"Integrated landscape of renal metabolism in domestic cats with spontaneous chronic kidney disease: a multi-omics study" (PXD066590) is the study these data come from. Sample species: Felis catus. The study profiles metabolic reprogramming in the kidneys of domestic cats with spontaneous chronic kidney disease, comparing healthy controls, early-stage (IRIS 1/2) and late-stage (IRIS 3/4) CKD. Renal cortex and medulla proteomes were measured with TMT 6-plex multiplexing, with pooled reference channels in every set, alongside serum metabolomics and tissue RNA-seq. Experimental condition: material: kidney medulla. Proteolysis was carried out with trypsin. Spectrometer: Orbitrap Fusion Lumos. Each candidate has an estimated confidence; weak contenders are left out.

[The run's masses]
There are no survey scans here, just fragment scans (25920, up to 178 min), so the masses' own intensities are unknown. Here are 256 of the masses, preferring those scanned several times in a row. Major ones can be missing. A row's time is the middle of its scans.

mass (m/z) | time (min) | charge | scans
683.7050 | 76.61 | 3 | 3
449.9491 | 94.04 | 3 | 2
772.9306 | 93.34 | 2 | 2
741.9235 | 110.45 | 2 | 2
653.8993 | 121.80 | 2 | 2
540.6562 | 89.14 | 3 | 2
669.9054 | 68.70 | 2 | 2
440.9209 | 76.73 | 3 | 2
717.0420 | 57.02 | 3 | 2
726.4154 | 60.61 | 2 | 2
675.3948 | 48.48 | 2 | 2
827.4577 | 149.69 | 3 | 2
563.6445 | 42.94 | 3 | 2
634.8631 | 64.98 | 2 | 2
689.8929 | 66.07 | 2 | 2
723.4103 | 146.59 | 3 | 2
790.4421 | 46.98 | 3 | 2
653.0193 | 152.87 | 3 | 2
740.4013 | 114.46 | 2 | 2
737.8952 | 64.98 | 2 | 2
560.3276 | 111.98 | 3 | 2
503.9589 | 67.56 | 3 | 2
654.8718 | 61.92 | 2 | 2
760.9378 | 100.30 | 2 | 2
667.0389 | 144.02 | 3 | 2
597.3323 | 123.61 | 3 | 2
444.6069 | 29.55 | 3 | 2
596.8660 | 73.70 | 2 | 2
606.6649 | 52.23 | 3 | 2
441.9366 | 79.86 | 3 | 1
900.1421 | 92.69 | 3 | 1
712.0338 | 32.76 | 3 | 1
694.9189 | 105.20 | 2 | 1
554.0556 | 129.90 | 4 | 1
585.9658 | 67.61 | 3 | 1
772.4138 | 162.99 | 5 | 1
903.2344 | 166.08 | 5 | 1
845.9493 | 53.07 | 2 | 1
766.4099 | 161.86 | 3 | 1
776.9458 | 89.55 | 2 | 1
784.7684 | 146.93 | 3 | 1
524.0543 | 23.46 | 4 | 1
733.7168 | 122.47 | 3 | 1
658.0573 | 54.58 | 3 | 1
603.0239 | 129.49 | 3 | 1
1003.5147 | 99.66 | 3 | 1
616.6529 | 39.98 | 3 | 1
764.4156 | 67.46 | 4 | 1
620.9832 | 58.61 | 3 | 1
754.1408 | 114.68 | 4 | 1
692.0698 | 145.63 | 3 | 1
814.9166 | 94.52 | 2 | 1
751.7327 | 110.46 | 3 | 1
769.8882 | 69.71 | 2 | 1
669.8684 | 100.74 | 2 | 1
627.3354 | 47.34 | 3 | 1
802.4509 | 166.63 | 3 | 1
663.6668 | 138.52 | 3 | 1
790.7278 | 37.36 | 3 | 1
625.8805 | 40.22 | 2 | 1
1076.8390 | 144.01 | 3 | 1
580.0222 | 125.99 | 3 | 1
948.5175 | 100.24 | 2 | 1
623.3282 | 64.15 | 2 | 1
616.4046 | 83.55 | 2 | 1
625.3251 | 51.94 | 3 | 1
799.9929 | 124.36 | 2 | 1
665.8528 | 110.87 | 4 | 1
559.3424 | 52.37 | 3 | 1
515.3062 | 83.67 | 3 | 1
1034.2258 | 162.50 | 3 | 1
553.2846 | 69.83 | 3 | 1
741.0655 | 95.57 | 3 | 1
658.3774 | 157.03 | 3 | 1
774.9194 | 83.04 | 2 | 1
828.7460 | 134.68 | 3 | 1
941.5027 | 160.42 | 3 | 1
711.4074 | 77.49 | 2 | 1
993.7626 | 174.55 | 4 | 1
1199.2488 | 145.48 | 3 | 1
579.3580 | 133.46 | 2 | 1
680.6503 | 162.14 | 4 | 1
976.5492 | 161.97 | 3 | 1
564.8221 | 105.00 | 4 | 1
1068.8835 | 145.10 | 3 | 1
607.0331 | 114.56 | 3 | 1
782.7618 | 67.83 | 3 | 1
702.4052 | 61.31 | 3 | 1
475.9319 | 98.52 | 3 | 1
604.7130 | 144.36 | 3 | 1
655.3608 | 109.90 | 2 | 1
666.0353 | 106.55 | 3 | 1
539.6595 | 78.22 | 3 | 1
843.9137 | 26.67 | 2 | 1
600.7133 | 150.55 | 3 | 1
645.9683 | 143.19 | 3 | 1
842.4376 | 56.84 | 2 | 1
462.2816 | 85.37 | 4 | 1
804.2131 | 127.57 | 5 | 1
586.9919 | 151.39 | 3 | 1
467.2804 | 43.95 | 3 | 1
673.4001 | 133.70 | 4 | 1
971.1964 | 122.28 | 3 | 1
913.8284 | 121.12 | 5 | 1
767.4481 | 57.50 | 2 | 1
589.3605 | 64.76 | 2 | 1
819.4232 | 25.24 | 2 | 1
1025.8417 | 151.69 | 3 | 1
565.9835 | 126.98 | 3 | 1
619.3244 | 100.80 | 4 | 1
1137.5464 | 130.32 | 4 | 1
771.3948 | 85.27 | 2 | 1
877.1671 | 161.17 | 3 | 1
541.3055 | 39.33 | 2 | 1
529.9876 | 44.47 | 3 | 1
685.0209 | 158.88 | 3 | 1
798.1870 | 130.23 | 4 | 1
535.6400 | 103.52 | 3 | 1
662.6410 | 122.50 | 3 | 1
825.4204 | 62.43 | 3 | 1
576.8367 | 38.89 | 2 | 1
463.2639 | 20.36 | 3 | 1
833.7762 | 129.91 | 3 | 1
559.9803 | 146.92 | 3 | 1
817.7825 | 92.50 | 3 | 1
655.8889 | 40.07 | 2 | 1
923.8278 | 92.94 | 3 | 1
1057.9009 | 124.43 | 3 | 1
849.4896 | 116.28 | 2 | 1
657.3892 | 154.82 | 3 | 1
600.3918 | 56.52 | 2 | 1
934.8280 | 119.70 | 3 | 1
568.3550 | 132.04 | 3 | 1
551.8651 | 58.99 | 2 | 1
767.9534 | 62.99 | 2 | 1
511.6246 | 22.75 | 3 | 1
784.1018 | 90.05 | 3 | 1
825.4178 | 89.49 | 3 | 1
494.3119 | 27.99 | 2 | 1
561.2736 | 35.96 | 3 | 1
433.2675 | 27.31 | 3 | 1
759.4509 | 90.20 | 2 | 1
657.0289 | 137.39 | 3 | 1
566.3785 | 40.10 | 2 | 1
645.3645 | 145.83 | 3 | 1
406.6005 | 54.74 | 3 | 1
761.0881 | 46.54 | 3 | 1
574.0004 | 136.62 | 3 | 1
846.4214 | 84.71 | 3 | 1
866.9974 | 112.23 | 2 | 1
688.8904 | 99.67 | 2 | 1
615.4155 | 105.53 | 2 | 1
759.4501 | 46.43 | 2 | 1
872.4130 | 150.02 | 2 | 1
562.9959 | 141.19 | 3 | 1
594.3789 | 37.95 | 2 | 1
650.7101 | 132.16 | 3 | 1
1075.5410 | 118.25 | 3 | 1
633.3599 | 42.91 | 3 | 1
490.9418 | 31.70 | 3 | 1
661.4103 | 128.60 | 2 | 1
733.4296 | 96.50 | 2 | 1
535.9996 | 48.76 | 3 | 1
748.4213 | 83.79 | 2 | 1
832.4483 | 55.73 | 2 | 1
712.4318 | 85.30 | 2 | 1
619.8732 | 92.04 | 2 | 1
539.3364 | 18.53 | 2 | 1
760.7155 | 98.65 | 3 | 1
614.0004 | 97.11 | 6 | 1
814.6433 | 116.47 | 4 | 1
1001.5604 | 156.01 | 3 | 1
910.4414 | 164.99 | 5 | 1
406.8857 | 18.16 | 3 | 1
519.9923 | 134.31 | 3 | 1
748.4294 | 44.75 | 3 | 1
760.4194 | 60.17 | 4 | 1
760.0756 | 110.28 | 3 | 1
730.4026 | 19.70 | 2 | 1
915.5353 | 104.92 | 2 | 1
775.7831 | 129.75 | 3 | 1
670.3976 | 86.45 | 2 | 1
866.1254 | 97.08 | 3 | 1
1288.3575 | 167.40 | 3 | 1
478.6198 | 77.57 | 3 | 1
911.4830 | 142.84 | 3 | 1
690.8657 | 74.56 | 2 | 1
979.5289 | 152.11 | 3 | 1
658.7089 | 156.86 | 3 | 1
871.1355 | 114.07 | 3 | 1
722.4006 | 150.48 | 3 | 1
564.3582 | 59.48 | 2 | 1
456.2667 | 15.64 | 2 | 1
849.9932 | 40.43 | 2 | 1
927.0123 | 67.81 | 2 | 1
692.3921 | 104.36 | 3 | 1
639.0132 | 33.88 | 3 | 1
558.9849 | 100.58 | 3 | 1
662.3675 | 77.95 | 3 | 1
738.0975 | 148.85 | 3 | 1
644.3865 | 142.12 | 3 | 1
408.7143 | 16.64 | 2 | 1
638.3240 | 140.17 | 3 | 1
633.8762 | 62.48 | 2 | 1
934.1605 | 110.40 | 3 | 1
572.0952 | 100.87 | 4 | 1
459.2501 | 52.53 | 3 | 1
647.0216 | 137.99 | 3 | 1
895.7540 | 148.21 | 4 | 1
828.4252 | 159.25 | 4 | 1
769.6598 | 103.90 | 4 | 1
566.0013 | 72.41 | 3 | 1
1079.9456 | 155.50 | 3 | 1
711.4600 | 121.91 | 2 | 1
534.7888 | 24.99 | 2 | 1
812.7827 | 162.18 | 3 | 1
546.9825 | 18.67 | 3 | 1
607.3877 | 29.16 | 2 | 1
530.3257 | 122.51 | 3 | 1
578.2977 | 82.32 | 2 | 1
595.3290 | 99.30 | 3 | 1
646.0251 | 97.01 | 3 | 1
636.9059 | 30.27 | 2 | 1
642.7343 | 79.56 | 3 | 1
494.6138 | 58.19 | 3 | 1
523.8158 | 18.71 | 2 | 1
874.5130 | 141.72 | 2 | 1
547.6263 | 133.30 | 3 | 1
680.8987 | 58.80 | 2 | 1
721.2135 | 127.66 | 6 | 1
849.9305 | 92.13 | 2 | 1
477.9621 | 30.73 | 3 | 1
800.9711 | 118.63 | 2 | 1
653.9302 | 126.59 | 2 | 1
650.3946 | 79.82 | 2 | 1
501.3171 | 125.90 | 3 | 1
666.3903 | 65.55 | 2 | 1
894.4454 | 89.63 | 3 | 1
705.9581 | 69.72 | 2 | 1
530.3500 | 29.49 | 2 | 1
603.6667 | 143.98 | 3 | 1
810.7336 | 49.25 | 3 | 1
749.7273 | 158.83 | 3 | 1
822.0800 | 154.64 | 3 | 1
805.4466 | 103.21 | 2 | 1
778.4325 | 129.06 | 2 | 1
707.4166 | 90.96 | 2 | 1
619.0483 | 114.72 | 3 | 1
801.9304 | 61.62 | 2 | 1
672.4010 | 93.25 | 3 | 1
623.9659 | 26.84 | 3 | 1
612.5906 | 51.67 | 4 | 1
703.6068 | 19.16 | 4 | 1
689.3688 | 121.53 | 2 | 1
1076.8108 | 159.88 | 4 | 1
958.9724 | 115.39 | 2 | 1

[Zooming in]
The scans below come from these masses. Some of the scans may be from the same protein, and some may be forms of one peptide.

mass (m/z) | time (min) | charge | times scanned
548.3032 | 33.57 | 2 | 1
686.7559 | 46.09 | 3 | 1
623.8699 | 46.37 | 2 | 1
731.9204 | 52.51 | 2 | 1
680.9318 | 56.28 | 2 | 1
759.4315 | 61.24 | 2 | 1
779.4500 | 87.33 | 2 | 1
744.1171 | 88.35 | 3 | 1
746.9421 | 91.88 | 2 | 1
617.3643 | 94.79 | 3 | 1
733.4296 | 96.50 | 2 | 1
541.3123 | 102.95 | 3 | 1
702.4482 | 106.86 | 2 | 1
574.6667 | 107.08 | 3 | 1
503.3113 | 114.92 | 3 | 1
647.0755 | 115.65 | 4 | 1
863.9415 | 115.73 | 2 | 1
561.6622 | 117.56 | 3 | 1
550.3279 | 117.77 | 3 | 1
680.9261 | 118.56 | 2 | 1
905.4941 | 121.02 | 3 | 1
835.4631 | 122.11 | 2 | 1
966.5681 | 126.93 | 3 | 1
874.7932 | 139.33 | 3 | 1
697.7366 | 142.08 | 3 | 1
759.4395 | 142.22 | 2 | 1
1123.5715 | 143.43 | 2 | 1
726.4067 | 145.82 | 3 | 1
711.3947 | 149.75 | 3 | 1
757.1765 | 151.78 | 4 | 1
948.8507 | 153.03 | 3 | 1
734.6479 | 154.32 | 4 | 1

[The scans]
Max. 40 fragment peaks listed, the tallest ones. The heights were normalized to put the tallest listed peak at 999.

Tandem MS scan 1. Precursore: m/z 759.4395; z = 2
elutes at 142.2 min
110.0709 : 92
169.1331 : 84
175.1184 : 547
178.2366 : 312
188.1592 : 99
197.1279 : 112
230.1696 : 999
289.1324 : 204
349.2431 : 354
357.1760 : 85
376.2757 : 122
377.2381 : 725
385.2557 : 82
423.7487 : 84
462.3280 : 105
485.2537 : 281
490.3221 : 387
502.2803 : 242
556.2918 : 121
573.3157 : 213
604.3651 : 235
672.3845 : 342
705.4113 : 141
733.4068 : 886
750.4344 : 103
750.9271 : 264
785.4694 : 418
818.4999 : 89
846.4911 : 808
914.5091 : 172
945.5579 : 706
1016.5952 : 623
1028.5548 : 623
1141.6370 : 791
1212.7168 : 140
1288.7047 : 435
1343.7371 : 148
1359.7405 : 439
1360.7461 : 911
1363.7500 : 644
Peptide call: [+229.1629]-FLNEIVAPVMR
Estimated probability: 99%
Peak identities:
  230.17 cleaved tag
  733.41 b4
  846.49 b5
  1141.64 y10
  377.24 b1
  945.56 b6
  1016.60 b7
  1028.55 y9
  175.12 y1
  785.47 y7
  490.32 b2
  349.24 a1
  672.38 y6
  485.25 y4-NH3
  750.93 precursor-NH3²⁺
  502.28 y4
  604.37 b3
  573.32 y5
  289.13 y2-NH3
  914.51 y8
  705.41 a4
  1212.72 b9
  556.29 y5-NH3
  197.13 internal-PV
  462.33 a2
  750.43 precursor-H2O²⁺
  818.50 a5
  357.18 internal-LNE
  169.13 internal-PV-CO

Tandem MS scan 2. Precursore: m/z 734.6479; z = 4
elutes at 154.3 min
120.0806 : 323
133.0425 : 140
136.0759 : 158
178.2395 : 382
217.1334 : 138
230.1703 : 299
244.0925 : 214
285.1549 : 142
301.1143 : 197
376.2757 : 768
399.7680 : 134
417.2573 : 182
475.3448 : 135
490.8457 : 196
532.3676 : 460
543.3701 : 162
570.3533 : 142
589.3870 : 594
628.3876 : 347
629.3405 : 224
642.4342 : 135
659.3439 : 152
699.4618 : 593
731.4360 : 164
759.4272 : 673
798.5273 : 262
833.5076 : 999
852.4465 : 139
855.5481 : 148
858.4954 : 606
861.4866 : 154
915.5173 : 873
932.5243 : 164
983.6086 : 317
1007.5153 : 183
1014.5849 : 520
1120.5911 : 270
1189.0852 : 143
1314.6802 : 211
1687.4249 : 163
Peptide call: [+229.1629]-LEVGMVGVNEGLISSVEC[+57.0215]PFGGVK[+229.1629]
Estimated probability: 90%
Peak identities:
  833.51 y6
  915.52 b7
  376.28 y1
  759.43 b5
  858.50 b6
  589.39 y4
  1014.58 b8
  532.37 y3
  628.39 b4
  120.08 immonium F
  230.17 cleaved tag
  244.09 internal-NE
  301.11 internal-NEG
  417.26 y6²⁺
  731.44 a5
  543.37 a3
  133.04 immonium C(cam)
  475.34 y2

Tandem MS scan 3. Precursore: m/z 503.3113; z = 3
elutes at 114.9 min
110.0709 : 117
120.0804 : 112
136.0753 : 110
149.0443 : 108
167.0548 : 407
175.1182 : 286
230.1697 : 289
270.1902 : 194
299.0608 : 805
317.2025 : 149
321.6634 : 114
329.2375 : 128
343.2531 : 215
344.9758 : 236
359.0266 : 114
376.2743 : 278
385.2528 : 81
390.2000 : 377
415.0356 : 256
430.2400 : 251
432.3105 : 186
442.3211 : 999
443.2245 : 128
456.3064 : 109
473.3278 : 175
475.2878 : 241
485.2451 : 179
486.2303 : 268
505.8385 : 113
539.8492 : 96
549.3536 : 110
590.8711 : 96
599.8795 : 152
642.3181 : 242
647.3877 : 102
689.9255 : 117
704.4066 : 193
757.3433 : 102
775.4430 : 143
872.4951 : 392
Peptide call: [+229.1629]-VLPPPAGYVPIR
Estimated probability: 99%
Peak identities:
  442.32 b2
  872.50 y8
  230.17 cleaved tag
  175.12 y1
  486.23 internal-PPAGY
  270.19 y2-H2O
  704.41 y6
  775.44 y7
  329.24 b1
  136.08 immonium Y
  647.39 y5
  385.25 y3

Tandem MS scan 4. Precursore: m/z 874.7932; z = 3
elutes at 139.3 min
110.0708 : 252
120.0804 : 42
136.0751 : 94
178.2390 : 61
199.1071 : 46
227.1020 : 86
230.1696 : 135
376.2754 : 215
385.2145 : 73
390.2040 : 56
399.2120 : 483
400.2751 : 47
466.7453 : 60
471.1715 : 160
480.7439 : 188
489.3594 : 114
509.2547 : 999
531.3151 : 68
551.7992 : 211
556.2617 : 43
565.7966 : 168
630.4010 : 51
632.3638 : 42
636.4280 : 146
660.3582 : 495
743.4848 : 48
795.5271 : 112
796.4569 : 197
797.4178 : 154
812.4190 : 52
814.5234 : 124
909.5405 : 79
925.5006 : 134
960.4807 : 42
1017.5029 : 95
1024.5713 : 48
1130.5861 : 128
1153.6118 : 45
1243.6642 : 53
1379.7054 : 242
Peptide call: [+229.1629]-AVMEHYGLIPEEDIC[+57.0215]FIK[+229.1629]
Estimated probability: 99%
Peak identities:
  509.25 b7²⁺
  660.36 b4
  399.21 b5²⁺
  110.07 immonium H
  1379.71 y9
  376.28 y1
  796.46 y4
  480.74 b6²⁺
  565.80 b8²⁺
  471.17 internal-PEED
  797.42 b5
  636.43 y3
  230.17 cleaved tag
  1130.59 b8
  489.36 y2
  1017.50 b7
  136.08 immonium Y
  227.10 internal-PE
  909.54 y5
  531.32 b3
  390.20 b5-H2O²⁺
  1243.66 b9
  1024.57 y6
  400.28 b2
  199.11 internal-PE-CO
  1153.61 y7
  632.36 a4
  120.08 immonium F
  960.48 b6

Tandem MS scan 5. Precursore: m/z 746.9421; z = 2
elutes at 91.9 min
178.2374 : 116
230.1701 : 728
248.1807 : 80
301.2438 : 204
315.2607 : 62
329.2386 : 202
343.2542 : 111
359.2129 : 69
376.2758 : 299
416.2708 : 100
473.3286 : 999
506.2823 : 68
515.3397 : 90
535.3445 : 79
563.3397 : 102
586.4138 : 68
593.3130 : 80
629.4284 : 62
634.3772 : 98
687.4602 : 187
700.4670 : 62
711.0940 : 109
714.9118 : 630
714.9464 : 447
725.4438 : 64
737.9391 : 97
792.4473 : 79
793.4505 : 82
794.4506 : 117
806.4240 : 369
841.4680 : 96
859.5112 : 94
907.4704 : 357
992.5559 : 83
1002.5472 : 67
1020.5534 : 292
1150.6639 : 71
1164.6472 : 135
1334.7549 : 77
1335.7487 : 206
Peptide call: [+229.1629]-VSFAGDTIPK[+229.1629]
Estimated probability: 99%
Peak identities:
  473.33 y2
  230.17 cleaved tag
  806.42 b6
  907.47 b7
  376.28 y1
  1020.55 b8
  301.24 a1
  329.24 b1
  687.46 y4
  1164.65 y9
  563.34 b3
  416.27 b2
  634.38 b4
  737.94 precursor-H2O²⁺
  859.51 y6
  992.56 a8
  535.34 a3
  586.41 y3
  1002.55 b8-H2O

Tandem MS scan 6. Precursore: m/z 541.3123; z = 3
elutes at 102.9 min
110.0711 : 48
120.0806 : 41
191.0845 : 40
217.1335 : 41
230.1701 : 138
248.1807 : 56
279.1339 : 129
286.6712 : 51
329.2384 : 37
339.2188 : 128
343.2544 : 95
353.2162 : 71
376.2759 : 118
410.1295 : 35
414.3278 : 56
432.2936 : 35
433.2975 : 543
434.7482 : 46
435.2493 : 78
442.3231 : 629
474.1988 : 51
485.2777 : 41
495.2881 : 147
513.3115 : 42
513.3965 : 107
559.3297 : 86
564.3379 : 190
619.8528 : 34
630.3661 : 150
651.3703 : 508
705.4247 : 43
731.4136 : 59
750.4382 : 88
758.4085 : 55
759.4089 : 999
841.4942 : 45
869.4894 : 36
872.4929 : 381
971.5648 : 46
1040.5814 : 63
Peptide call: [+229.1629]-VTEAEIVSMGK[+229.1629]
Estimated probability: 99%
Peak identities:
  759.41 b5
  433.30 y2
  651.37 y4
  872.49 b6
  564.34 y3
  630.37 b4
  230.17 cleaved tag
  376.28 y1
  750.44 y5
  559.33 b3
  1040.58 b8-H2O
  731.41 a5
  971.56 b7
  329.24 b1

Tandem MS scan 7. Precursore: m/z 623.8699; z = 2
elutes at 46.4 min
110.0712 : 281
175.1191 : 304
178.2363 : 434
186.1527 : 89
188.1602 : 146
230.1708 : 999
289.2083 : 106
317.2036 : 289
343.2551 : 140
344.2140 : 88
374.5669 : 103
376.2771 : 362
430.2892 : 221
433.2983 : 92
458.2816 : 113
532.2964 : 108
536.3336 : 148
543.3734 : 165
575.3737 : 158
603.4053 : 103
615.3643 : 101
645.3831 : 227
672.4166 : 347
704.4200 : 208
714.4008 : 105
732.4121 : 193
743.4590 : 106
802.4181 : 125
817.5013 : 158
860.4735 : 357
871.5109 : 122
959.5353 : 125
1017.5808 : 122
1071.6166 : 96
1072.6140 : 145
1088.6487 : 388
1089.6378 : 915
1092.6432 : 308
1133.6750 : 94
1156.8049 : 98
Peptide call: [+229.1629]-NSTLSQVLR
Estimated probability: 99%
Peak identities:
  230.17 cleaved tag
  860.47 b6
  175.12 y1
  645.38 b4
  704.42 a5
  732.41 b5
  1072.61 b8
  959.54 b7
  532.30 b3
  714.40 b5-H2O
  615.36 precursor-NH3²⁺
  344.21 b1

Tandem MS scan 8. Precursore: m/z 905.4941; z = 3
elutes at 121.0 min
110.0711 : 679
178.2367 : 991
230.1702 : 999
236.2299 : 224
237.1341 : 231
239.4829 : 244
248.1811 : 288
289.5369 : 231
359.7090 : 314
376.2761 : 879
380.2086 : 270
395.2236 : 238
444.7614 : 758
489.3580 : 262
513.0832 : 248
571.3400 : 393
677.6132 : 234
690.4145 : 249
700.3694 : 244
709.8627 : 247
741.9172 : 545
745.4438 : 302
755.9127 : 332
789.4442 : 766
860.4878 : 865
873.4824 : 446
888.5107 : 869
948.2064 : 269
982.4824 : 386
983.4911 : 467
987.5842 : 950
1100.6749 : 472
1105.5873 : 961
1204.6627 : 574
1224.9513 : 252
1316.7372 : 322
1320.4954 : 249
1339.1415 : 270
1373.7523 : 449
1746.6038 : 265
Peptide call: [+229.1629]-GAVNFAVVITDGHVTGSPC[+57.0215]GGIK[+229.1629]
Estimated probability: 99%
Peak identities:
  230.17 cleaved tag
  1105.59 y9
  987.58 b8
  376.28 y1
  888.51 b7
  860.49 y6
  789.44 b6
  110.07 immonium H
  1204.66 y10
  1100.67 b9
  1373.75 b12
  571.34 b4
  755.91 b13²⁺
  1316.74 b11
  489.36 y2
  237.13 internal-HV

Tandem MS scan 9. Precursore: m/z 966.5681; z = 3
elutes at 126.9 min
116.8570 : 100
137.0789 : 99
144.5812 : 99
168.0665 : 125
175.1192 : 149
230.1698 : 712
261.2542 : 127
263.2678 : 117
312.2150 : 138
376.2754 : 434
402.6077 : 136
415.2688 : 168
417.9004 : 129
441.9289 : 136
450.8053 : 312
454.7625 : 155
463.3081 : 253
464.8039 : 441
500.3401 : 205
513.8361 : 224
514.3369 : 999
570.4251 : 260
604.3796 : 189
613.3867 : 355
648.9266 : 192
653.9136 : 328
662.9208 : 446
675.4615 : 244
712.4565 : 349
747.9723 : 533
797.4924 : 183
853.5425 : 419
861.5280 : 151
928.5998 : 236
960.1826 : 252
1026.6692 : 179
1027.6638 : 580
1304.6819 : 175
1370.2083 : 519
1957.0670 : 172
Peptide call: [+229.1629]-K[+229.1629]QNVVPTVVAVGGDVDADVLSK[+229.1629]
Estimated probability: 99%
Peak identities:
  514.34 b5²⁺
  230.17 cleaved tag
  1027.66 b5
  747.97 b10²⁺
  662.92 b8²⁺
  464.80 b4²⁺
  376.28 y1
  613.39 b7²⁺
  712.46 b9²⁺
  653.91 b8-H2O²⁺
  463.31 y2
  675.46 y4
  928.60 b4
  604.38 b7-H2O²⁺
  1304.68 y11
  415.27 b3²⁺
  861.53 y6

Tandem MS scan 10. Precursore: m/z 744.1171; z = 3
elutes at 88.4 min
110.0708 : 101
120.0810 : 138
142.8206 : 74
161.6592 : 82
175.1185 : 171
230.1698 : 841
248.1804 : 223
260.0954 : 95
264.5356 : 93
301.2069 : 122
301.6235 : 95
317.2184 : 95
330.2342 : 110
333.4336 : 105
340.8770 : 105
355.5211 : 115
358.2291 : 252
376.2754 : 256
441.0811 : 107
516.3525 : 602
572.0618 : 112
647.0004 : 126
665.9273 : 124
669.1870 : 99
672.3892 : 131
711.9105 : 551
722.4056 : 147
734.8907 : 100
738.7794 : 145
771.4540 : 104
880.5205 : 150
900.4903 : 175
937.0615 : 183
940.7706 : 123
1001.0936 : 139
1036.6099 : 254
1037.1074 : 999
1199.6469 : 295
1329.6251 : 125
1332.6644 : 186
Peptide call: [+229.1629]-QLGGSVELADIGK[+229.1629]QK[+229.1629]
Estimated probability: 99%
Peak identities:
  230.17 cleaved tag
  516.35 y5²⁺
  1199.65 b10
  376.28 y1
  358.23 b1
  937.06 y14²⁺
  900.49 b7
  880.52 y13²⁺
  672.39 b5
  665.93 y8²⁺
  330.23 a1
  771.45 b6

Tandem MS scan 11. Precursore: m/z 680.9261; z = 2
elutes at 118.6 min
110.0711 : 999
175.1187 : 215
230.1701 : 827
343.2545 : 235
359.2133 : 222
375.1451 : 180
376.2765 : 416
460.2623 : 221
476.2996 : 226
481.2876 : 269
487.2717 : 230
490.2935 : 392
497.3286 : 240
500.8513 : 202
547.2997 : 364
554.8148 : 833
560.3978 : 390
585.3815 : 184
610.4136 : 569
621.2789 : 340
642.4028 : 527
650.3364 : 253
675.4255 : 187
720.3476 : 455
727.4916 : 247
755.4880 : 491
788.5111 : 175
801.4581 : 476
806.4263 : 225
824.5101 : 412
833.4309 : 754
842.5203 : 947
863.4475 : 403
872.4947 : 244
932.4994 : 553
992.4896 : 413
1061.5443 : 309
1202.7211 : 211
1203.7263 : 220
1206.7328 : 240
Peptide call: [+229.1629]-EILDTALK[+229.1629]
Estimated probability: 45%
Alternatives: [+229.1629]-EILTDALK[+229.1629] [10%]
The peaks leave doubt about the order of one residue pair.
Peak identities, taking the likeliest candidate:
  230.17 cleaved tag
  801.46 b5
  376.28 y1
  560.40 y3
  872.49 b6
  359.21 b1
  585.38 b3
Likely co-fragmented peptide: [+229.1629]-LIEGLSHEVIVSAAC[+57.0215]GR (3+, m/z 680.71): y1 175.12, y6 621.28, b4 642.40, y7 720.35, b5 755.49, y8 833.43, b6 842.52, y9 932.50, y10 1061.54

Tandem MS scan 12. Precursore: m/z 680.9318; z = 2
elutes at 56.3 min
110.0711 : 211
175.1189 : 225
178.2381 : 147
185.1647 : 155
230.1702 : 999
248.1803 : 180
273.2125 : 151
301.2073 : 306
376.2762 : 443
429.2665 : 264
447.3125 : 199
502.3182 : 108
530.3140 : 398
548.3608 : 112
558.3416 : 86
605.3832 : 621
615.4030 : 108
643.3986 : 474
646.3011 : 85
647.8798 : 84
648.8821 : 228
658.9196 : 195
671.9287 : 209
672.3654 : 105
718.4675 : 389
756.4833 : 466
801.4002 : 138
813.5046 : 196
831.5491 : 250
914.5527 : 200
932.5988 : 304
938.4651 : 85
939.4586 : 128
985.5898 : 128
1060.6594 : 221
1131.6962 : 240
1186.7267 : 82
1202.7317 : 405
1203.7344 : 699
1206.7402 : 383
Peptide call: [+229.1629]-AQTLLGTAK[+229.1629]
Estimated probability: 99%
Peak identities:
  230.17 cleaved tag
  605.38 y4
  643.40 b4
  756.48 b5
  376.28 y1
  530.31 b3
  718.47 y5
  301.21 b1
  932.60 y7
  429.27 b2
  831.55 y6
  1060.66 y8
  671.93 precursor-H2O²⁺
  914.55 b7
  447.31 y2
  813.50 b6
  273.21 a1
  985.59 b8
  548.36 y3
  502.32 a3
  615.40 a4

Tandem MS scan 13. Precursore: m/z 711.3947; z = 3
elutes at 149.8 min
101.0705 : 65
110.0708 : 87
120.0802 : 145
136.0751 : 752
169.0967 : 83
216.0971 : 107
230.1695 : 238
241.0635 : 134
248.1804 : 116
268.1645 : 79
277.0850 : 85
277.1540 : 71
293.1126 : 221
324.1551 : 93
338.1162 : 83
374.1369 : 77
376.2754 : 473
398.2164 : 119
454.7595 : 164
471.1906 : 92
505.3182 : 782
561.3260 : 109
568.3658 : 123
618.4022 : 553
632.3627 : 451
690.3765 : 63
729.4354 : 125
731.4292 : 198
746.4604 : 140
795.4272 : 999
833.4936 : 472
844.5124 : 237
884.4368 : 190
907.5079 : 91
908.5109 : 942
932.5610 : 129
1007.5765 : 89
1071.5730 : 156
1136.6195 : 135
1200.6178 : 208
Peptide call: [+229.1629]-M[+15.9949]LAAYLYEVSQLEK[+229.1629]
Estimated probability: 99%
Peak identities:
  795.43 b5
  908.51 b6
  505.32 y2
  136.08 immonium Y
  618.40 y3
  376.28 y1
  833.49 y5
  632.36 b4
  230.17 cleaved tag
  844.51 b6-CH4SO
  293.11 internal-YE
  1200.62 b8
  731.43 b5-CH4SO
  1071.57 b7
  746.46 y4
  1136.62 b8-CH4SO
  932.56 y6
  729.44 y4-NH3
  568.37 b4-CH4SO
  561.33 b3
  216.10 internal-SQ
  1007.58 b7-CH4SO
  277.15 internal-YL
  101.07 immonium Q

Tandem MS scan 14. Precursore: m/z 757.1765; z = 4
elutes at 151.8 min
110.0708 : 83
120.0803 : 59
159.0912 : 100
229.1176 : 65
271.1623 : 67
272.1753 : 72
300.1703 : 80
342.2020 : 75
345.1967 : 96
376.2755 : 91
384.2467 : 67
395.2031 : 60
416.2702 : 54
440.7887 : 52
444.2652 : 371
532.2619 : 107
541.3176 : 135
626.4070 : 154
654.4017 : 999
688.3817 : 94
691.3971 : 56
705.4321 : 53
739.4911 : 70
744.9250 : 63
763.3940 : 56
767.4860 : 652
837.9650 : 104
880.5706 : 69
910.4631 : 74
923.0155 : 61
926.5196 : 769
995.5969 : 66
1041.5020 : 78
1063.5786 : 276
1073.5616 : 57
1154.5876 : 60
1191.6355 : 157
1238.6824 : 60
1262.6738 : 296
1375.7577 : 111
Peptide call: [+229.1629]-DVPIIIDADGLWLIAQHPALIHGYR
Estimated probability: 99%
Peak identities:
  654.40 b4
  926.52 y8
  767.49 b5
  444.27 b2
  1262.67 y11
  1063.58 y9
  1191.64 y10
  626.41 a4
  541.32 b3
  1375.76 y12
  532.26 y4
  837.97 y14²⁺
  159.09 immonium W
  345.20 b1
  688.38 y12²⁺
  110.07 immonium H
  300.17 internal-LW
  342.20 internal-IID
  272.18 internal-LW-CO
  739.49 a5
  880.57 b6
  995.60 b7
  229.12 internal-ID
  744.93 y13²⁺
  923.02 y16²⁺
  395.20 y3
  1238.68 b10
  1073.56 y19²⁺
  416.27 a2

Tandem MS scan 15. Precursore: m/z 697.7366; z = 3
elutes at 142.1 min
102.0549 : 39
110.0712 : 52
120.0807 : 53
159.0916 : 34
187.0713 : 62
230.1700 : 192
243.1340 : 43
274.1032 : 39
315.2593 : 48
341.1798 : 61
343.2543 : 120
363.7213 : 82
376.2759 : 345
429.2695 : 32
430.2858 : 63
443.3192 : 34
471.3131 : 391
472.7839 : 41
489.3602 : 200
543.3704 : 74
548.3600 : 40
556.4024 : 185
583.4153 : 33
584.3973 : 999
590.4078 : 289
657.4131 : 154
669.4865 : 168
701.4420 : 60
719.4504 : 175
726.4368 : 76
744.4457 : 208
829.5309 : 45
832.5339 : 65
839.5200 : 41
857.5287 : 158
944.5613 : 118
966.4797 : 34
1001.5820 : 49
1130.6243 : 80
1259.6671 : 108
Peptide call: [+229.1629]-SILNSLSGEELETLK[+229.1629]
Estimated probability: 99%
Peak identities:
  376.28 y1
  590.41 y3
  744.45 b5
  489.36 y2
  230.17 cleaved tag
  719.45 y4
  857.53 b6
  657.41 b4
  944.56 b7
  1259.67 b10
  1130.62 b9
  726.44 b5-H2O
  543.37 b3
  832.53 y5
  430.29 b2
  187.07 internal-GE
  701.44 y4-H2O
  1001.58 b8
  829.53 a6
  243.13 internal-EL
  839.52 b6-H2O
  102.05 immonium E
  274.10 internal-SGE

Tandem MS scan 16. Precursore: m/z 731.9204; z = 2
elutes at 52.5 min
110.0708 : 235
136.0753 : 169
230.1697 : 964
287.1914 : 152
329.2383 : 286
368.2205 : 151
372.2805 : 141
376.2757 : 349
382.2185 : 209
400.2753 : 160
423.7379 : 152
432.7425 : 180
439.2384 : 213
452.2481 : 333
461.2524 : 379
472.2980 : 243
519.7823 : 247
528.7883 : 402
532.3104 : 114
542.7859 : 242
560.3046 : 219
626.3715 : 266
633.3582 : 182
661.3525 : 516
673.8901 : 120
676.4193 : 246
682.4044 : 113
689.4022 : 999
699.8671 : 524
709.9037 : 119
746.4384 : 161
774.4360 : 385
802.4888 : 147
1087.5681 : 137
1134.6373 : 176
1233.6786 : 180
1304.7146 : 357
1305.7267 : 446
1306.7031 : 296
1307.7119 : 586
Peptide call: [+229.1629]-GLC[+57.0215]TLPSEK[+229.1629]
Estimated probability: 99%
Peak identities:
  689.40 y4
  230.17 cleaved tag
  661.35 b4
  774.44 b5
  376.28 y1
  560.30 b3
  633.36 a4
  746.44 a5
  400.28 b2
  287.19 b1
  802.49 y5
  372.28 a2
  1087.57 b8
  532.31 a3

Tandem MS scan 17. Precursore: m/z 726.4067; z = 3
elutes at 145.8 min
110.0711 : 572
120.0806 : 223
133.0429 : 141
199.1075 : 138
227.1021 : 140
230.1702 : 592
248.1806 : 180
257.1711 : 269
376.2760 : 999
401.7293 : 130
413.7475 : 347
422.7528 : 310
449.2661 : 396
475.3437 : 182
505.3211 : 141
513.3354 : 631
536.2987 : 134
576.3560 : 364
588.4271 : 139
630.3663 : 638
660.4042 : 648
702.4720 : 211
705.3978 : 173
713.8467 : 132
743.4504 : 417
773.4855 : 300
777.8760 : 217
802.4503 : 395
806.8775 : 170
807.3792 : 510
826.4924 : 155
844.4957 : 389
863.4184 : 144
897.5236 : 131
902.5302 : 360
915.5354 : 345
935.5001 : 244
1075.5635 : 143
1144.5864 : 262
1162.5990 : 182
Peptide call: [+229.1629]-SLAELTAC[+57.0215]SIELFHK[+229.1629]
Estimated probability: 99%
Peak identities:
  376.28 y1
  660.40 y3
  630.37 b4
  513.34 y2
  230.17 cleaved tag
  110.07 immonium H
  743.45 b5
  844.50 b6
  902.53 y5
  915.54 b7
  773.49 y4
  257.17 y2²⁺
  1144.59 b9-H2O
  120.08 immonium F
  1162.60 b9
  826.49 b6-H2O
  1075.56 b8
  133.04 immonium C(cam)
  897.52 b7-H2O

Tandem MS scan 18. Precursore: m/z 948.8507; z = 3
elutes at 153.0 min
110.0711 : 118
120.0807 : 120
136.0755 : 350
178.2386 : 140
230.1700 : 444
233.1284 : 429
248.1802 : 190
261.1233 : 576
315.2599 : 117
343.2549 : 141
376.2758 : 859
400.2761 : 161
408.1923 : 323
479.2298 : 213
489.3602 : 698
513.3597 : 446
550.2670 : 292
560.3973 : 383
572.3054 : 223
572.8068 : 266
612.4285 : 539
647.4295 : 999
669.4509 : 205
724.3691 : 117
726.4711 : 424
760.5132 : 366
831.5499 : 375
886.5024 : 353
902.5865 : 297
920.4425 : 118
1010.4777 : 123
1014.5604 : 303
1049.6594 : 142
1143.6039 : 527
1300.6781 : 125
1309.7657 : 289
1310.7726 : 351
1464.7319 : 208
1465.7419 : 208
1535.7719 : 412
Peptide call: [+229.1629]-IGIVGGC[+57.0215]QEYTGAPYFAAISALK[+229.1629]
Estimated probability: 99%
Peak identities:
  647.43 y4
  376.28 y1
  489.36 y2
  261.12 internal-PY
  612.43 b4
  1143.60 b9
  513.36 b3
  230.17 cleaved tag
  233.13 internal-PY-CO
  726.47 b6
  1535.77 b13
  560.40 y3
  831.55 y6
  760.51 y5
  886.50 b7
  1310.77 y10 13C
  136.08 immonium Y
  408.19 internal-PYF
  1014.56 b8
  902.59 y7
  550.27 internal-PYFAA
  1309.77 y10
  479.23 internal-APYF
  1465.74 b12 13C
  1464.73 b12
  669.45 b5
  400.28 b2
  1049.66 y8
  343.25 b1
  120.08 immonium F
  315.26 a1

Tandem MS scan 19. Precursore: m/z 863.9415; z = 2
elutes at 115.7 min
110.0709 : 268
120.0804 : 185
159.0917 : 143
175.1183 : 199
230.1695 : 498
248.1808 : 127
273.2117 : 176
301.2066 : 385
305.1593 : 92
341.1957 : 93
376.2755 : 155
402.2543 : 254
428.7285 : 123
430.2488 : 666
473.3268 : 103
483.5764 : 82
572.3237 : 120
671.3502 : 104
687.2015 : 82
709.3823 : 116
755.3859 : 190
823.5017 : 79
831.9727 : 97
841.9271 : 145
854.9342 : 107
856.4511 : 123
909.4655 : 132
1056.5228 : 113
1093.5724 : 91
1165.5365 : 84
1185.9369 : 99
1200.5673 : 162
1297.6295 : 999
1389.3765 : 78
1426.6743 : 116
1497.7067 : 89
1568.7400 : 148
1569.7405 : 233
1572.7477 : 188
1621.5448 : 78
Peptide call: [+229.1629]-AEPGGGGPGFTFTFR
Estimated probability: 99%
Peak identities:
  1297.63 y13
  430.25 b2
  230.17 cleaved tag
  301.21 b1
  402.25 a2
  175.12 y1
  755.39 b7
  120.08 immonium F
  273.21 a1
  1200.57 y12
  909.47 b9
  1426.67 y14
  1056.52 b10
  854.93 precursor-H2O²⁺
  671.35 y5
  305.16 y2-NH3

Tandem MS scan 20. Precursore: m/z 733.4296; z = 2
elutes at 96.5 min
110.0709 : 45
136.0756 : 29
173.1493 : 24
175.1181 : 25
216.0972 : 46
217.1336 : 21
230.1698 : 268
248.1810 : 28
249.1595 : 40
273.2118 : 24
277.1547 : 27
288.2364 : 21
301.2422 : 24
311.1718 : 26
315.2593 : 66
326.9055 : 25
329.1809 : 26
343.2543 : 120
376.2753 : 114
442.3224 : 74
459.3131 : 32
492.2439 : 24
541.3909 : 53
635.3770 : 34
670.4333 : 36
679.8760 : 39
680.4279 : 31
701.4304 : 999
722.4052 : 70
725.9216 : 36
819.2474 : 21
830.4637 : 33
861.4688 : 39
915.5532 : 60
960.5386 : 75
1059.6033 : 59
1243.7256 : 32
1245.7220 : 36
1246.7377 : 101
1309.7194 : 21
Peptide call: [+229.1629]-LVVEC[+57.0215]IM[+15.9949]K[+229.1629]
Estimated probability: 99%
Peak identities:
  701.43 precursor-CH4SO²⁺
  230.17 cleaved tag
  343.25 b1
  376.28 y1
  960.54 y6-CH4SO
  442.32 b2
  315.26 a1
  1059.60 y7-CH4SO
  541.39 b3
  861.47 y5-CH4SO
  670.43 b4
  830.46 b5
  459.31 y2-CH4SO

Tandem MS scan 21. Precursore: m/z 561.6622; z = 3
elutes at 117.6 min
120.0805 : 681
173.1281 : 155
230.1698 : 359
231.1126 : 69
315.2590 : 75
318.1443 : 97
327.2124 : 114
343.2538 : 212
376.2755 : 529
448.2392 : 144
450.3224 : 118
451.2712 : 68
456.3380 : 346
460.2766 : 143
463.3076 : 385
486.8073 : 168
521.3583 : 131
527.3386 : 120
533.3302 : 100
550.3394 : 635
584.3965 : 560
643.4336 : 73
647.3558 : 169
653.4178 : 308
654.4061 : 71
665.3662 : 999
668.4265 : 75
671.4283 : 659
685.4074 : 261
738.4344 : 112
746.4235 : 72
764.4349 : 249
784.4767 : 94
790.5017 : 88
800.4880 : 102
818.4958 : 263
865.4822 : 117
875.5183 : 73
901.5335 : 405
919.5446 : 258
Peptide call: [+229.1629]-ILQSFTVDSSK[+229.1629]
Estimated probability: 99%
Peak identities:
  665.37 y4
  120.08 immonium F
  671.43 b4
  550.34 y3
  584.40 b3
  376.28 y1
  901.53 b6-H2O
  463.31 y2
  230.17 cleaved tag
  456.34 b2
  653.42 b4-H2O
  818.50 b5
  919.54 b6
  764.43 y5
  343.25 b1
  647.36 y4-H2O
  865.48 y6
  800.49 b5-H2O
  790.50 a5
  315.26 a1
  643.43 a4
  746.42 y5-H2O
  654.41 b4-NH3

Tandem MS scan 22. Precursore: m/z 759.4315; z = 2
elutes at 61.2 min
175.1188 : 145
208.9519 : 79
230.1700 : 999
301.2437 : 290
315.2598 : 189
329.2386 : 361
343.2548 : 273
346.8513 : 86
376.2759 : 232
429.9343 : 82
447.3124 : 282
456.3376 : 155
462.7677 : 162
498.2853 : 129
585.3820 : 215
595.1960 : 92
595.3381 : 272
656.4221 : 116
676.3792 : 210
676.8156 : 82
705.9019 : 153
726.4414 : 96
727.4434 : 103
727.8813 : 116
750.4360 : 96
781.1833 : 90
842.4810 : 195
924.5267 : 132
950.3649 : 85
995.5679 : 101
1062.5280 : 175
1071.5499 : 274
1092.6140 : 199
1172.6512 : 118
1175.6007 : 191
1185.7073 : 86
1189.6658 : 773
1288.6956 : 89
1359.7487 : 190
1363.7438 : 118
Peptide call: [+229.1629]-LLEAADNDAK[+229.1629]
Estimated probability: 99%
Peak identities:
  230.17 cleaved tag
  447.31 y2
  1071.55 b8
  343.25 b1
  376.28 y1
  585.38 b3
  676.38 y4
  842.48 b6
  1175.60 y9
  315.26 a1
  1062.53 y8
  456.34 b2
  656.42 b4
  727.44 b5
  750.44 precursor-H2O²⁺

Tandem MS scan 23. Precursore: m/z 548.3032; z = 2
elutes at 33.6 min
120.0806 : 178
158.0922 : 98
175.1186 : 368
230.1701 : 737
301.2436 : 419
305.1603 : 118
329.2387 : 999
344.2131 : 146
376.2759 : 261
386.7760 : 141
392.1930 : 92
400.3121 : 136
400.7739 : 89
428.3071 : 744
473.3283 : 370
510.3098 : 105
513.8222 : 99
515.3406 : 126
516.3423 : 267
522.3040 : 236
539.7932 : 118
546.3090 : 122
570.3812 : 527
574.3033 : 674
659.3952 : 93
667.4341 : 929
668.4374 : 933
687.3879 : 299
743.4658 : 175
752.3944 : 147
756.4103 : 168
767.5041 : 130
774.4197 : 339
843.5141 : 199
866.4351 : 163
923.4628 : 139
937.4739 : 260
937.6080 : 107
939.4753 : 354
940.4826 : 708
Peptide call: [+229.1629]-NTEISFR
Estimated probability: 99%
Peak identities:
  230.17 cleaved tag
  574.30 b3
  175.12 y1
  774.42 b5
  687.39 b4
  522.30 y4
  120.08 immonium F
  756.41 b5-H2O
  752.39 y6
  344.21 b1
  546.31 a3
  539.79 precursor-NH3²⁺
  305.16 y2-NH3
  158.09 y1-NH3
  659.40 a4
  392.19 y3-NH3

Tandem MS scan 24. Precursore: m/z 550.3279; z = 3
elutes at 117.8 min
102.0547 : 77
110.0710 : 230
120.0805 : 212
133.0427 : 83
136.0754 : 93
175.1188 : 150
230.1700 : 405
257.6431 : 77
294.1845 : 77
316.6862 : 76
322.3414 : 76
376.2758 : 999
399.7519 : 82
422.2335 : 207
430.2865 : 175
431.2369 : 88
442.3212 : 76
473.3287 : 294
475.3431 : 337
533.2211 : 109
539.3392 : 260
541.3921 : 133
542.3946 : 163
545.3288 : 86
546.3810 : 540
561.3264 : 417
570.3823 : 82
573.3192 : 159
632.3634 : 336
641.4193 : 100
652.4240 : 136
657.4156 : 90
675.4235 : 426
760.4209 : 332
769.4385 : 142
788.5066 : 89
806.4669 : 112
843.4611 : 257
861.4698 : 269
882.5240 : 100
Peptide call: [+229.1629]-SLMAQTLEAVK[+229.1629]
Estimated probability: 99%
Peak identities:
  376.28 y1
  546.38 y3
  675.42 y4
  561.33 b3
  230.17 cleaved tag
  475.34 y2
  632.36 b4
  760.42 b5
  861.47 b6
  843.46 b6-H2O
  430.29 b2
  657.42 y4-H2O
  788.51 y5
  102.05 immonium E

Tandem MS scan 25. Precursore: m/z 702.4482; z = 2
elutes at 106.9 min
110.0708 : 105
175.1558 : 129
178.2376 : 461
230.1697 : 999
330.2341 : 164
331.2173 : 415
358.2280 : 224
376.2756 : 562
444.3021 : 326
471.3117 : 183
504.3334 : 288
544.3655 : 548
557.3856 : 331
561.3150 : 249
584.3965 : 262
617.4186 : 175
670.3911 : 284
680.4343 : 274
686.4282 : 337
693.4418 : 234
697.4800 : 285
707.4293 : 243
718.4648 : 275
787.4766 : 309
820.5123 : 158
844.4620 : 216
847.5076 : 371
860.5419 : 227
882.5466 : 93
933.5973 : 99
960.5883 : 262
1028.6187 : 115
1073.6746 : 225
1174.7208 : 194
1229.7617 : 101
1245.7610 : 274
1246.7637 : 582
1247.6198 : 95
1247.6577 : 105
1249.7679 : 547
Peptide call: [+229.1629]-TLLETLQK[+229.1629]
Estimated probability: 99%
Peak identities:
  230.17 cleaved tag
  376.28 y1
  331.22 b1
  847.51 y5
  686.43 b4
  557.39 b3
  444.30 b2
  787.48 b5
  504.33 y2
  718.46 y4
  960.59 y6
  693.44 precursor-H2O²⁺
  1073.67 y7
  617.42 y3
  1028.62 b7
  882.55 b6-H2O

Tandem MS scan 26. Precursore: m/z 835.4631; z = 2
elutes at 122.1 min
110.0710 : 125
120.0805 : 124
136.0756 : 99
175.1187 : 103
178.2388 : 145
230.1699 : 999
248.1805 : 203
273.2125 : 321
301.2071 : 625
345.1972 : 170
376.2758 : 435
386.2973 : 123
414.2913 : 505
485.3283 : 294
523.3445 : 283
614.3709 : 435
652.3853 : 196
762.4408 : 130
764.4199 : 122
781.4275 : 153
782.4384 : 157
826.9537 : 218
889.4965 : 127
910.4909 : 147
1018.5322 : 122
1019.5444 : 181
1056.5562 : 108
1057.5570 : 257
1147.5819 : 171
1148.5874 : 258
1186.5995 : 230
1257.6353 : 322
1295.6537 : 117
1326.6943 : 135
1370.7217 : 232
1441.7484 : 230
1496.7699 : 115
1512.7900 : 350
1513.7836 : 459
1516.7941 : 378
Peptide call: [+229.1629]-ALAEFQEEFK[+229.1629]
Estimated probability: 99%
Peak identities:
  230.17 cleaved tag
  301.21 b1
  414.29 b2
  376.28 y1
  614.37 b4
  273.21 a1
  485.33 b3
  523.34 y2
  826.95 precursor-NH3²⁺
  652.39 y3
  1147.58 b8
  781.43 y4
  889.50 b6
  120.08 immonium F
  386.30 a2
  1018.53 b7
  1056.56 y6

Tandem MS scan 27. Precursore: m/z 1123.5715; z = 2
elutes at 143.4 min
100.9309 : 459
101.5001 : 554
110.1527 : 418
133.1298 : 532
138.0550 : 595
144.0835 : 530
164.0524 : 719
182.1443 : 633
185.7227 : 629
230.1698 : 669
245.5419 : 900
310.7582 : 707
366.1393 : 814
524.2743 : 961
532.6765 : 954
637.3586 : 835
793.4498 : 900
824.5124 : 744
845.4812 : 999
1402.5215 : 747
Peptide call: [+229.1629]-YMIGVTYGGDDIPLSPYR
Estimated probability: 60%
Peak identities:
  845.48 y7
  524.27 b2
  793.45 b5
  637.36 b3
  230.17 cleaved tag

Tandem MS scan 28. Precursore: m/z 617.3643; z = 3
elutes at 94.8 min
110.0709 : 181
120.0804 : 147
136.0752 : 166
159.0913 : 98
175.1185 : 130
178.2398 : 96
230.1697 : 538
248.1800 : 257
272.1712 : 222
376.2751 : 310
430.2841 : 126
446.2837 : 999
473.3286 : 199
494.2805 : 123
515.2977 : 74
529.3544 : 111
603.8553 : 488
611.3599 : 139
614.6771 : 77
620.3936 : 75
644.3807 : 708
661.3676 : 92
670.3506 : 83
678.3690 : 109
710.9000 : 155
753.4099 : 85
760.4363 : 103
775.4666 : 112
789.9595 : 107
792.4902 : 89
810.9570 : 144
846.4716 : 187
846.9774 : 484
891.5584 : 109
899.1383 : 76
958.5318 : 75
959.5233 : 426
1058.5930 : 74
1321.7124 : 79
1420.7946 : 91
Peptide call: [+229.1629]-TVVDLSDVYK[+229.1629]PR
Estimated probability: 99%
Peak identities:
  446.28 y5²⁺
  644.38 b4
  230.17 cleaved tag
  603.86 y8²⁺
  959.52 b7
  272.17 y2
  136.08 immonium Y
  710.90 y10²⁺
  611.36 precursor-H2O³⁺
  175.12 y1
  430.28 b2
  775.47 y4-NH3
  529.35 b3
  891.56 y5
  789.96 b10²⁺
  760.44 y11²⁺
  661.37 y9²⁺
  1420.79 y10
  792.49 y4
  620.39 internal-VYK[+229.1629]
  1058.59 b8

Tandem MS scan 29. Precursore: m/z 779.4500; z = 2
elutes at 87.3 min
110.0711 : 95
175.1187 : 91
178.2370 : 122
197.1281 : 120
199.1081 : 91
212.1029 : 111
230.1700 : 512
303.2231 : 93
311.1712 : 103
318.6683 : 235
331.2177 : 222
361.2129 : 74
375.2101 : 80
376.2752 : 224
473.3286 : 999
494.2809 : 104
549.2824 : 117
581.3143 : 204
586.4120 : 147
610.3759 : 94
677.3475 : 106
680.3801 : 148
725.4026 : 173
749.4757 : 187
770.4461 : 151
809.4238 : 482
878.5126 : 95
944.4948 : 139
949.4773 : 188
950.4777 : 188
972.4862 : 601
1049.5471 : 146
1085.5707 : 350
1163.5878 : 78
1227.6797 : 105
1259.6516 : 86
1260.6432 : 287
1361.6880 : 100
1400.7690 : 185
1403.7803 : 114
Peptide call: [+229.1629]-TYSVEYLPK[+229.1629]
Estimated probability: 99%
Peak identities:
  473.33 y2
  972.49 b6
  230.17 cleaved tag
  809.42 b5
  1085.57 b7
  376.28 y1
  331.22 b1
  581.31 b3
  749.48 y4
  770.45 precursor-H2O²⁺
  680.38 b4
  586.41 y3
  944.49 a6
  1227.68 y8
  494.28 b2
  878.51 y5
  303.22 a1

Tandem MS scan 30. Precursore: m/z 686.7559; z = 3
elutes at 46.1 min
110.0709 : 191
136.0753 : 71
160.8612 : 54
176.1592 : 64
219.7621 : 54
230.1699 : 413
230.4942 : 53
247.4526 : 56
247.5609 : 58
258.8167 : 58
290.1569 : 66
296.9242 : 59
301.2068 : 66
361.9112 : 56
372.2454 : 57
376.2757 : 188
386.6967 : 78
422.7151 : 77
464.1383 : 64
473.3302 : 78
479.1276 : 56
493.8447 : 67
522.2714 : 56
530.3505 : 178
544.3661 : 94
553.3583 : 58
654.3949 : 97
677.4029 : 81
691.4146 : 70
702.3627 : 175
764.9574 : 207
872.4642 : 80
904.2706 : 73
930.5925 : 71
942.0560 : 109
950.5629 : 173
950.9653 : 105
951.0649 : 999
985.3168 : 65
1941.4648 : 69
Peptide call: [+229.1629]-AAGSGELGVTVK[+229.1629]GPK[+229.1629]
Estimated probability: 99%
Peak identities:
  230.17 cleaved tag
  764.96 b12²⁺
  376.28 y1
  530.35 y3
  702.36 b6
  544.37 y6²⁺
  872.46 b8
  473.33 y2
  493.84 y5²⁺
  301.21 b1
  372.25 b2

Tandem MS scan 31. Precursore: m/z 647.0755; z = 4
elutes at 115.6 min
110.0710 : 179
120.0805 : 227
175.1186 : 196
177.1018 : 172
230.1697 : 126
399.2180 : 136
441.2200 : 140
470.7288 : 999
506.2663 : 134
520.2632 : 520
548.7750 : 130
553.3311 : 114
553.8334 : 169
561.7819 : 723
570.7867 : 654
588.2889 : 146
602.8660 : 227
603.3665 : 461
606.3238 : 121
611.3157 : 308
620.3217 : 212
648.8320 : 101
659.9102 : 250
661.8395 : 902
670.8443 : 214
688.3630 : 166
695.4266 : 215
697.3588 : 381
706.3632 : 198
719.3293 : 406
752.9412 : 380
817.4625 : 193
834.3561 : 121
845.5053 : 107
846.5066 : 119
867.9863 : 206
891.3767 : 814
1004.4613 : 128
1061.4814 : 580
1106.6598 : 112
Peptide call: [+229.1629]-ALC[+57.0215]NHDVTVTAIGIGDMFHER
Estimated probability: 99%
Peak identities:
  470.73 b6²⁺
  661.84 b10-H2O²⁺
  891.38 y7
  561.78 b8-H2O²⁺
  570.79 b8²⁺
  1061.48 y9
  520.26 b7²⁺
  719.33 y5
  697.36 b11-H2O²⁺
  611.32 b9-H2O²⁺
  120.08 immonium F
  670.84 b10²⁺
  620.32 b9²⁺
  706.36 b11²⁺
  175.12 y1
  110.07 immonium H
  688.36 b4
  588.29 y4
  441.22 y3
  1004.46 y8
  230.17 cleaved tag
  834.36 y6

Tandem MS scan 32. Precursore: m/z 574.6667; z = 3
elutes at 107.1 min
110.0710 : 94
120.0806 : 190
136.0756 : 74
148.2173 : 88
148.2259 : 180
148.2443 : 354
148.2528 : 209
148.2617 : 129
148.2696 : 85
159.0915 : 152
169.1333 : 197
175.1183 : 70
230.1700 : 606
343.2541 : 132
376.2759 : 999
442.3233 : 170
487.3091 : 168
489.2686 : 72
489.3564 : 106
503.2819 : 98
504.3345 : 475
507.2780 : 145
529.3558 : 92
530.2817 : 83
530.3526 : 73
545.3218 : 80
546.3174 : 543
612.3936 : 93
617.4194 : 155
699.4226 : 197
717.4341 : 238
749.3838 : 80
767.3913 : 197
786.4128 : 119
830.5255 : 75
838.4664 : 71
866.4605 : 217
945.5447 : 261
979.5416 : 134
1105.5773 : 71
Peptide call: [+229.1629]-IVSTSLDC[+57.0215]LQK[+229.1629]
Estimated probability: 99%
Peak identities:
  376.28 y1
  230.17 cleaved tag
  504.33 y2
  945.54 b7
  717.43 b5
  699.42 b5-H2O
  442.32 b2
  487.31 y2-NH3
  617.42 y3
  343.25 b1
  503.28 y6²⁺
  612.39 b4-H2O
  529.36 b3
  830.53 b6
  1105.58 b8

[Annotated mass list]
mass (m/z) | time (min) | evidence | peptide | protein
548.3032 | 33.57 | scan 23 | [+229.1629]-NTEISFR | FABP4
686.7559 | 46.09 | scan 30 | [+229.1629]-AAGSGELGVTVK[+229.1629]GPK[+229.1629] | FLNB
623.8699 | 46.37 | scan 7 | [+229.1629]-NSTLSQVLR | FAM114A2
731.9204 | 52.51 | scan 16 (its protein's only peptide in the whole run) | [+229.1629]-GLC[+57.0215]TLPSEK[+229.1629] | FMO2 (rests on one peptide)
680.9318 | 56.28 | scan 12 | [+229.1629]-AQTLLGTAK[+229.1629] | PYCR3
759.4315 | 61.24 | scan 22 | [+229.1629]-LLEAADNDAK[+229.1629] | TSPAN8
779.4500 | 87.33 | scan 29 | [+229.1629]-TYSVEYLPK[+229.1629] | FLNB
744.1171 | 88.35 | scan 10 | [+229.1629]-QLGGSVELADIGK[+229.1629]QK[+229.1629] | CNDP2
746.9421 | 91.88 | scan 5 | [+229.1629]-VSFAGDTIPK[+229.1629] | FLNB
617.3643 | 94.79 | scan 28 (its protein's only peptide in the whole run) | [+229.1629]-TVVDLSDVYK[+229.1629]PR | CCDC93 (rests on one peptide)
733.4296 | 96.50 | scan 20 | [+229.1629]-LVVEC[+57.0215]IM[+15.9949]K[+229.1629] | FABP4
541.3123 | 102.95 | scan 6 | [+229.1629]-VTEAEIVSMGK[+229.1629] | FLNB
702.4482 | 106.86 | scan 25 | [+229.1629]-TLLETLQK[+229.1629] | PCYOX1
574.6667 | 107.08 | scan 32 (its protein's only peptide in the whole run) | [+229.1629]-IVSTSLDC[+57.0215]LQK[+229.1629] | ARFGEF1 (rests on one peptide)
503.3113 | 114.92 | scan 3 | [+229.1629]-VLPPPAGYVPIR | SF3B1
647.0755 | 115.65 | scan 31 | [+229.1629]-ALC[+57.0215]NHDVTVTAIGIGDMFHER | COL6A2
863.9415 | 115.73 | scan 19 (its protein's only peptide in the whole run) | [+229.1629]-AEPGGGGPGFTFTFR | DNAJB2 (rests on one peptide)
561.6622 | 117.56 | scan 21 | [+229.1629]-ILQSFTVDSSK[+229.1629] | FLNB
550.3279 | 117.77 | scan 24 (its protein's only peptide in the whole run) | [+229.1629]-SLMAQTLEAVK[+229.1629] | PTGES2 (rests on one peptide)
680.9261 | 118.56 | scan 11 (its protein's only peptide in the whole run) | [+229.1629]-EILDTALK[+229.1629] (only a guess) | SPTLC2, if the peptide is right (rests on one peptide)
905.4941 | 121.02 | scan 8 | [+229.1629]-GAVNFAVVITDGHVTGSPC[+57.0215]GGIK[+229.1629] | COL6A2
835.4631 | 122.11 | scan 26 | [+229.1629]-ALAEFQEEFK[+229.1629] | TSPAN8
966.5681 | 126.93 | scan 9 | [+229.1629]-K[+229.1629]QNVVPTVVAVGGDVDADVLSK[+229.1629] | COL6A2
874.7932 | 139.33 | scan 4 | [+229.1629]-AVMEHYGLIPEEDIC[+57.0215]FIK[+229.1629] | SAMHD1
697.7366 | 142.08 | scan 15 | [+229.1629]-SILNSLSGEELETLK[+229.1629] | FAM114A2
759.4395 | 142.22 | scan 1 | [+229.1629]-FLNEIVAPVMR | PCYOX1
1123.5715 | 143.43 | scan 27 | [+229.1629]-YMIGVTYGGDDIPLSPYR (uncertain) | FLNB, if the peptide is right
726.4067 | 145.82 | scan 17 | [+229.1629]-SLAELTAC[+57.0215]SIELFHK[+229.1629] | FAM114A2
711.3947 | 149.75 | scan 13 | [+229.1629]-M[+15.9949]LAAYLYEVSQLEK[+229.1629] | CNDP2
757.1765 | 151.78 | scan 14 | [+229.1629]-DVPIIIDADGLWLIAQHPALIHGYR | CARKD
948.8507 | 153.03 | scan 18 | [+229.1629]-IGIVGGC[+57.0215]QEYTGAPYFAAISALK[+229.1629] | CARKD
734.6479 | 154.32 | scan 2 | [+229.1629]-LEVGMVGVNEGLISSVEC[+57.0215]PFGGVK[+229.1629] | ALDH5A1

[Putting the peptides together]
- Scans 1 and 25: 2 peptides of Prenylcysteine oxidase 1 (PCYOX1, A0ABI7X930). These scans cover residues 247-254 and 261-271 of its 554 residues.
- Scans 5, 6, 21, 29 and 30: 5 peptides of Calponin-homology (CH) domain-containing protein (FLNB, A0ABI7YC43). These scans cover residues 314-322, 430-439, 481-495, 1439-1449 and 2171-2181 of its 2633 residues. Scan 27 may belong here too.
- Scans 7, 15 and 17: 3 peptides of Family with sequence similarity 114 member A2 (FAM114A2, A0ABI7X1I5). These scans cover residues 280-288, 341-355 and 456-470 of its 569 residues.
- Scans 8, 9 and 31: 3 peptides of VWFA domain-containing protein (COL6A2, A0ABI8AFK9). These scans cover residues 156-178, 750-770 and 957-978 of its 1010 residues.
- Scans 10 and 13: 2 peptides of Cytosolic non-specific dipeptidase (CNDP2, A0ABI7X4T6). These scans cover residues 54-68 and 462-475 of its 475 residues.
- Scans 14 and 18: 2 peptides of ATP-dependent (S)-NAD(P)H-hydrate dehydratase (CARKD, A0ABI7WHA6). These scans cover residues 47-69 and 146-170 of its 318 residues.
- Scans 20 and 23: 2 peptides of Cytosolic fatty-acid binding proteins domain-containing protein (FABP4, A0ABI7W7X0). These scans cover residues 60-66 and 114-121 of its 132 residues.
- Scans 22 and 26: 2 peptides of Tetraspanin (TSPAN8, A0ABI7WRJ1). These scans cover residues 127-136 and 141-150 of its 238 residues.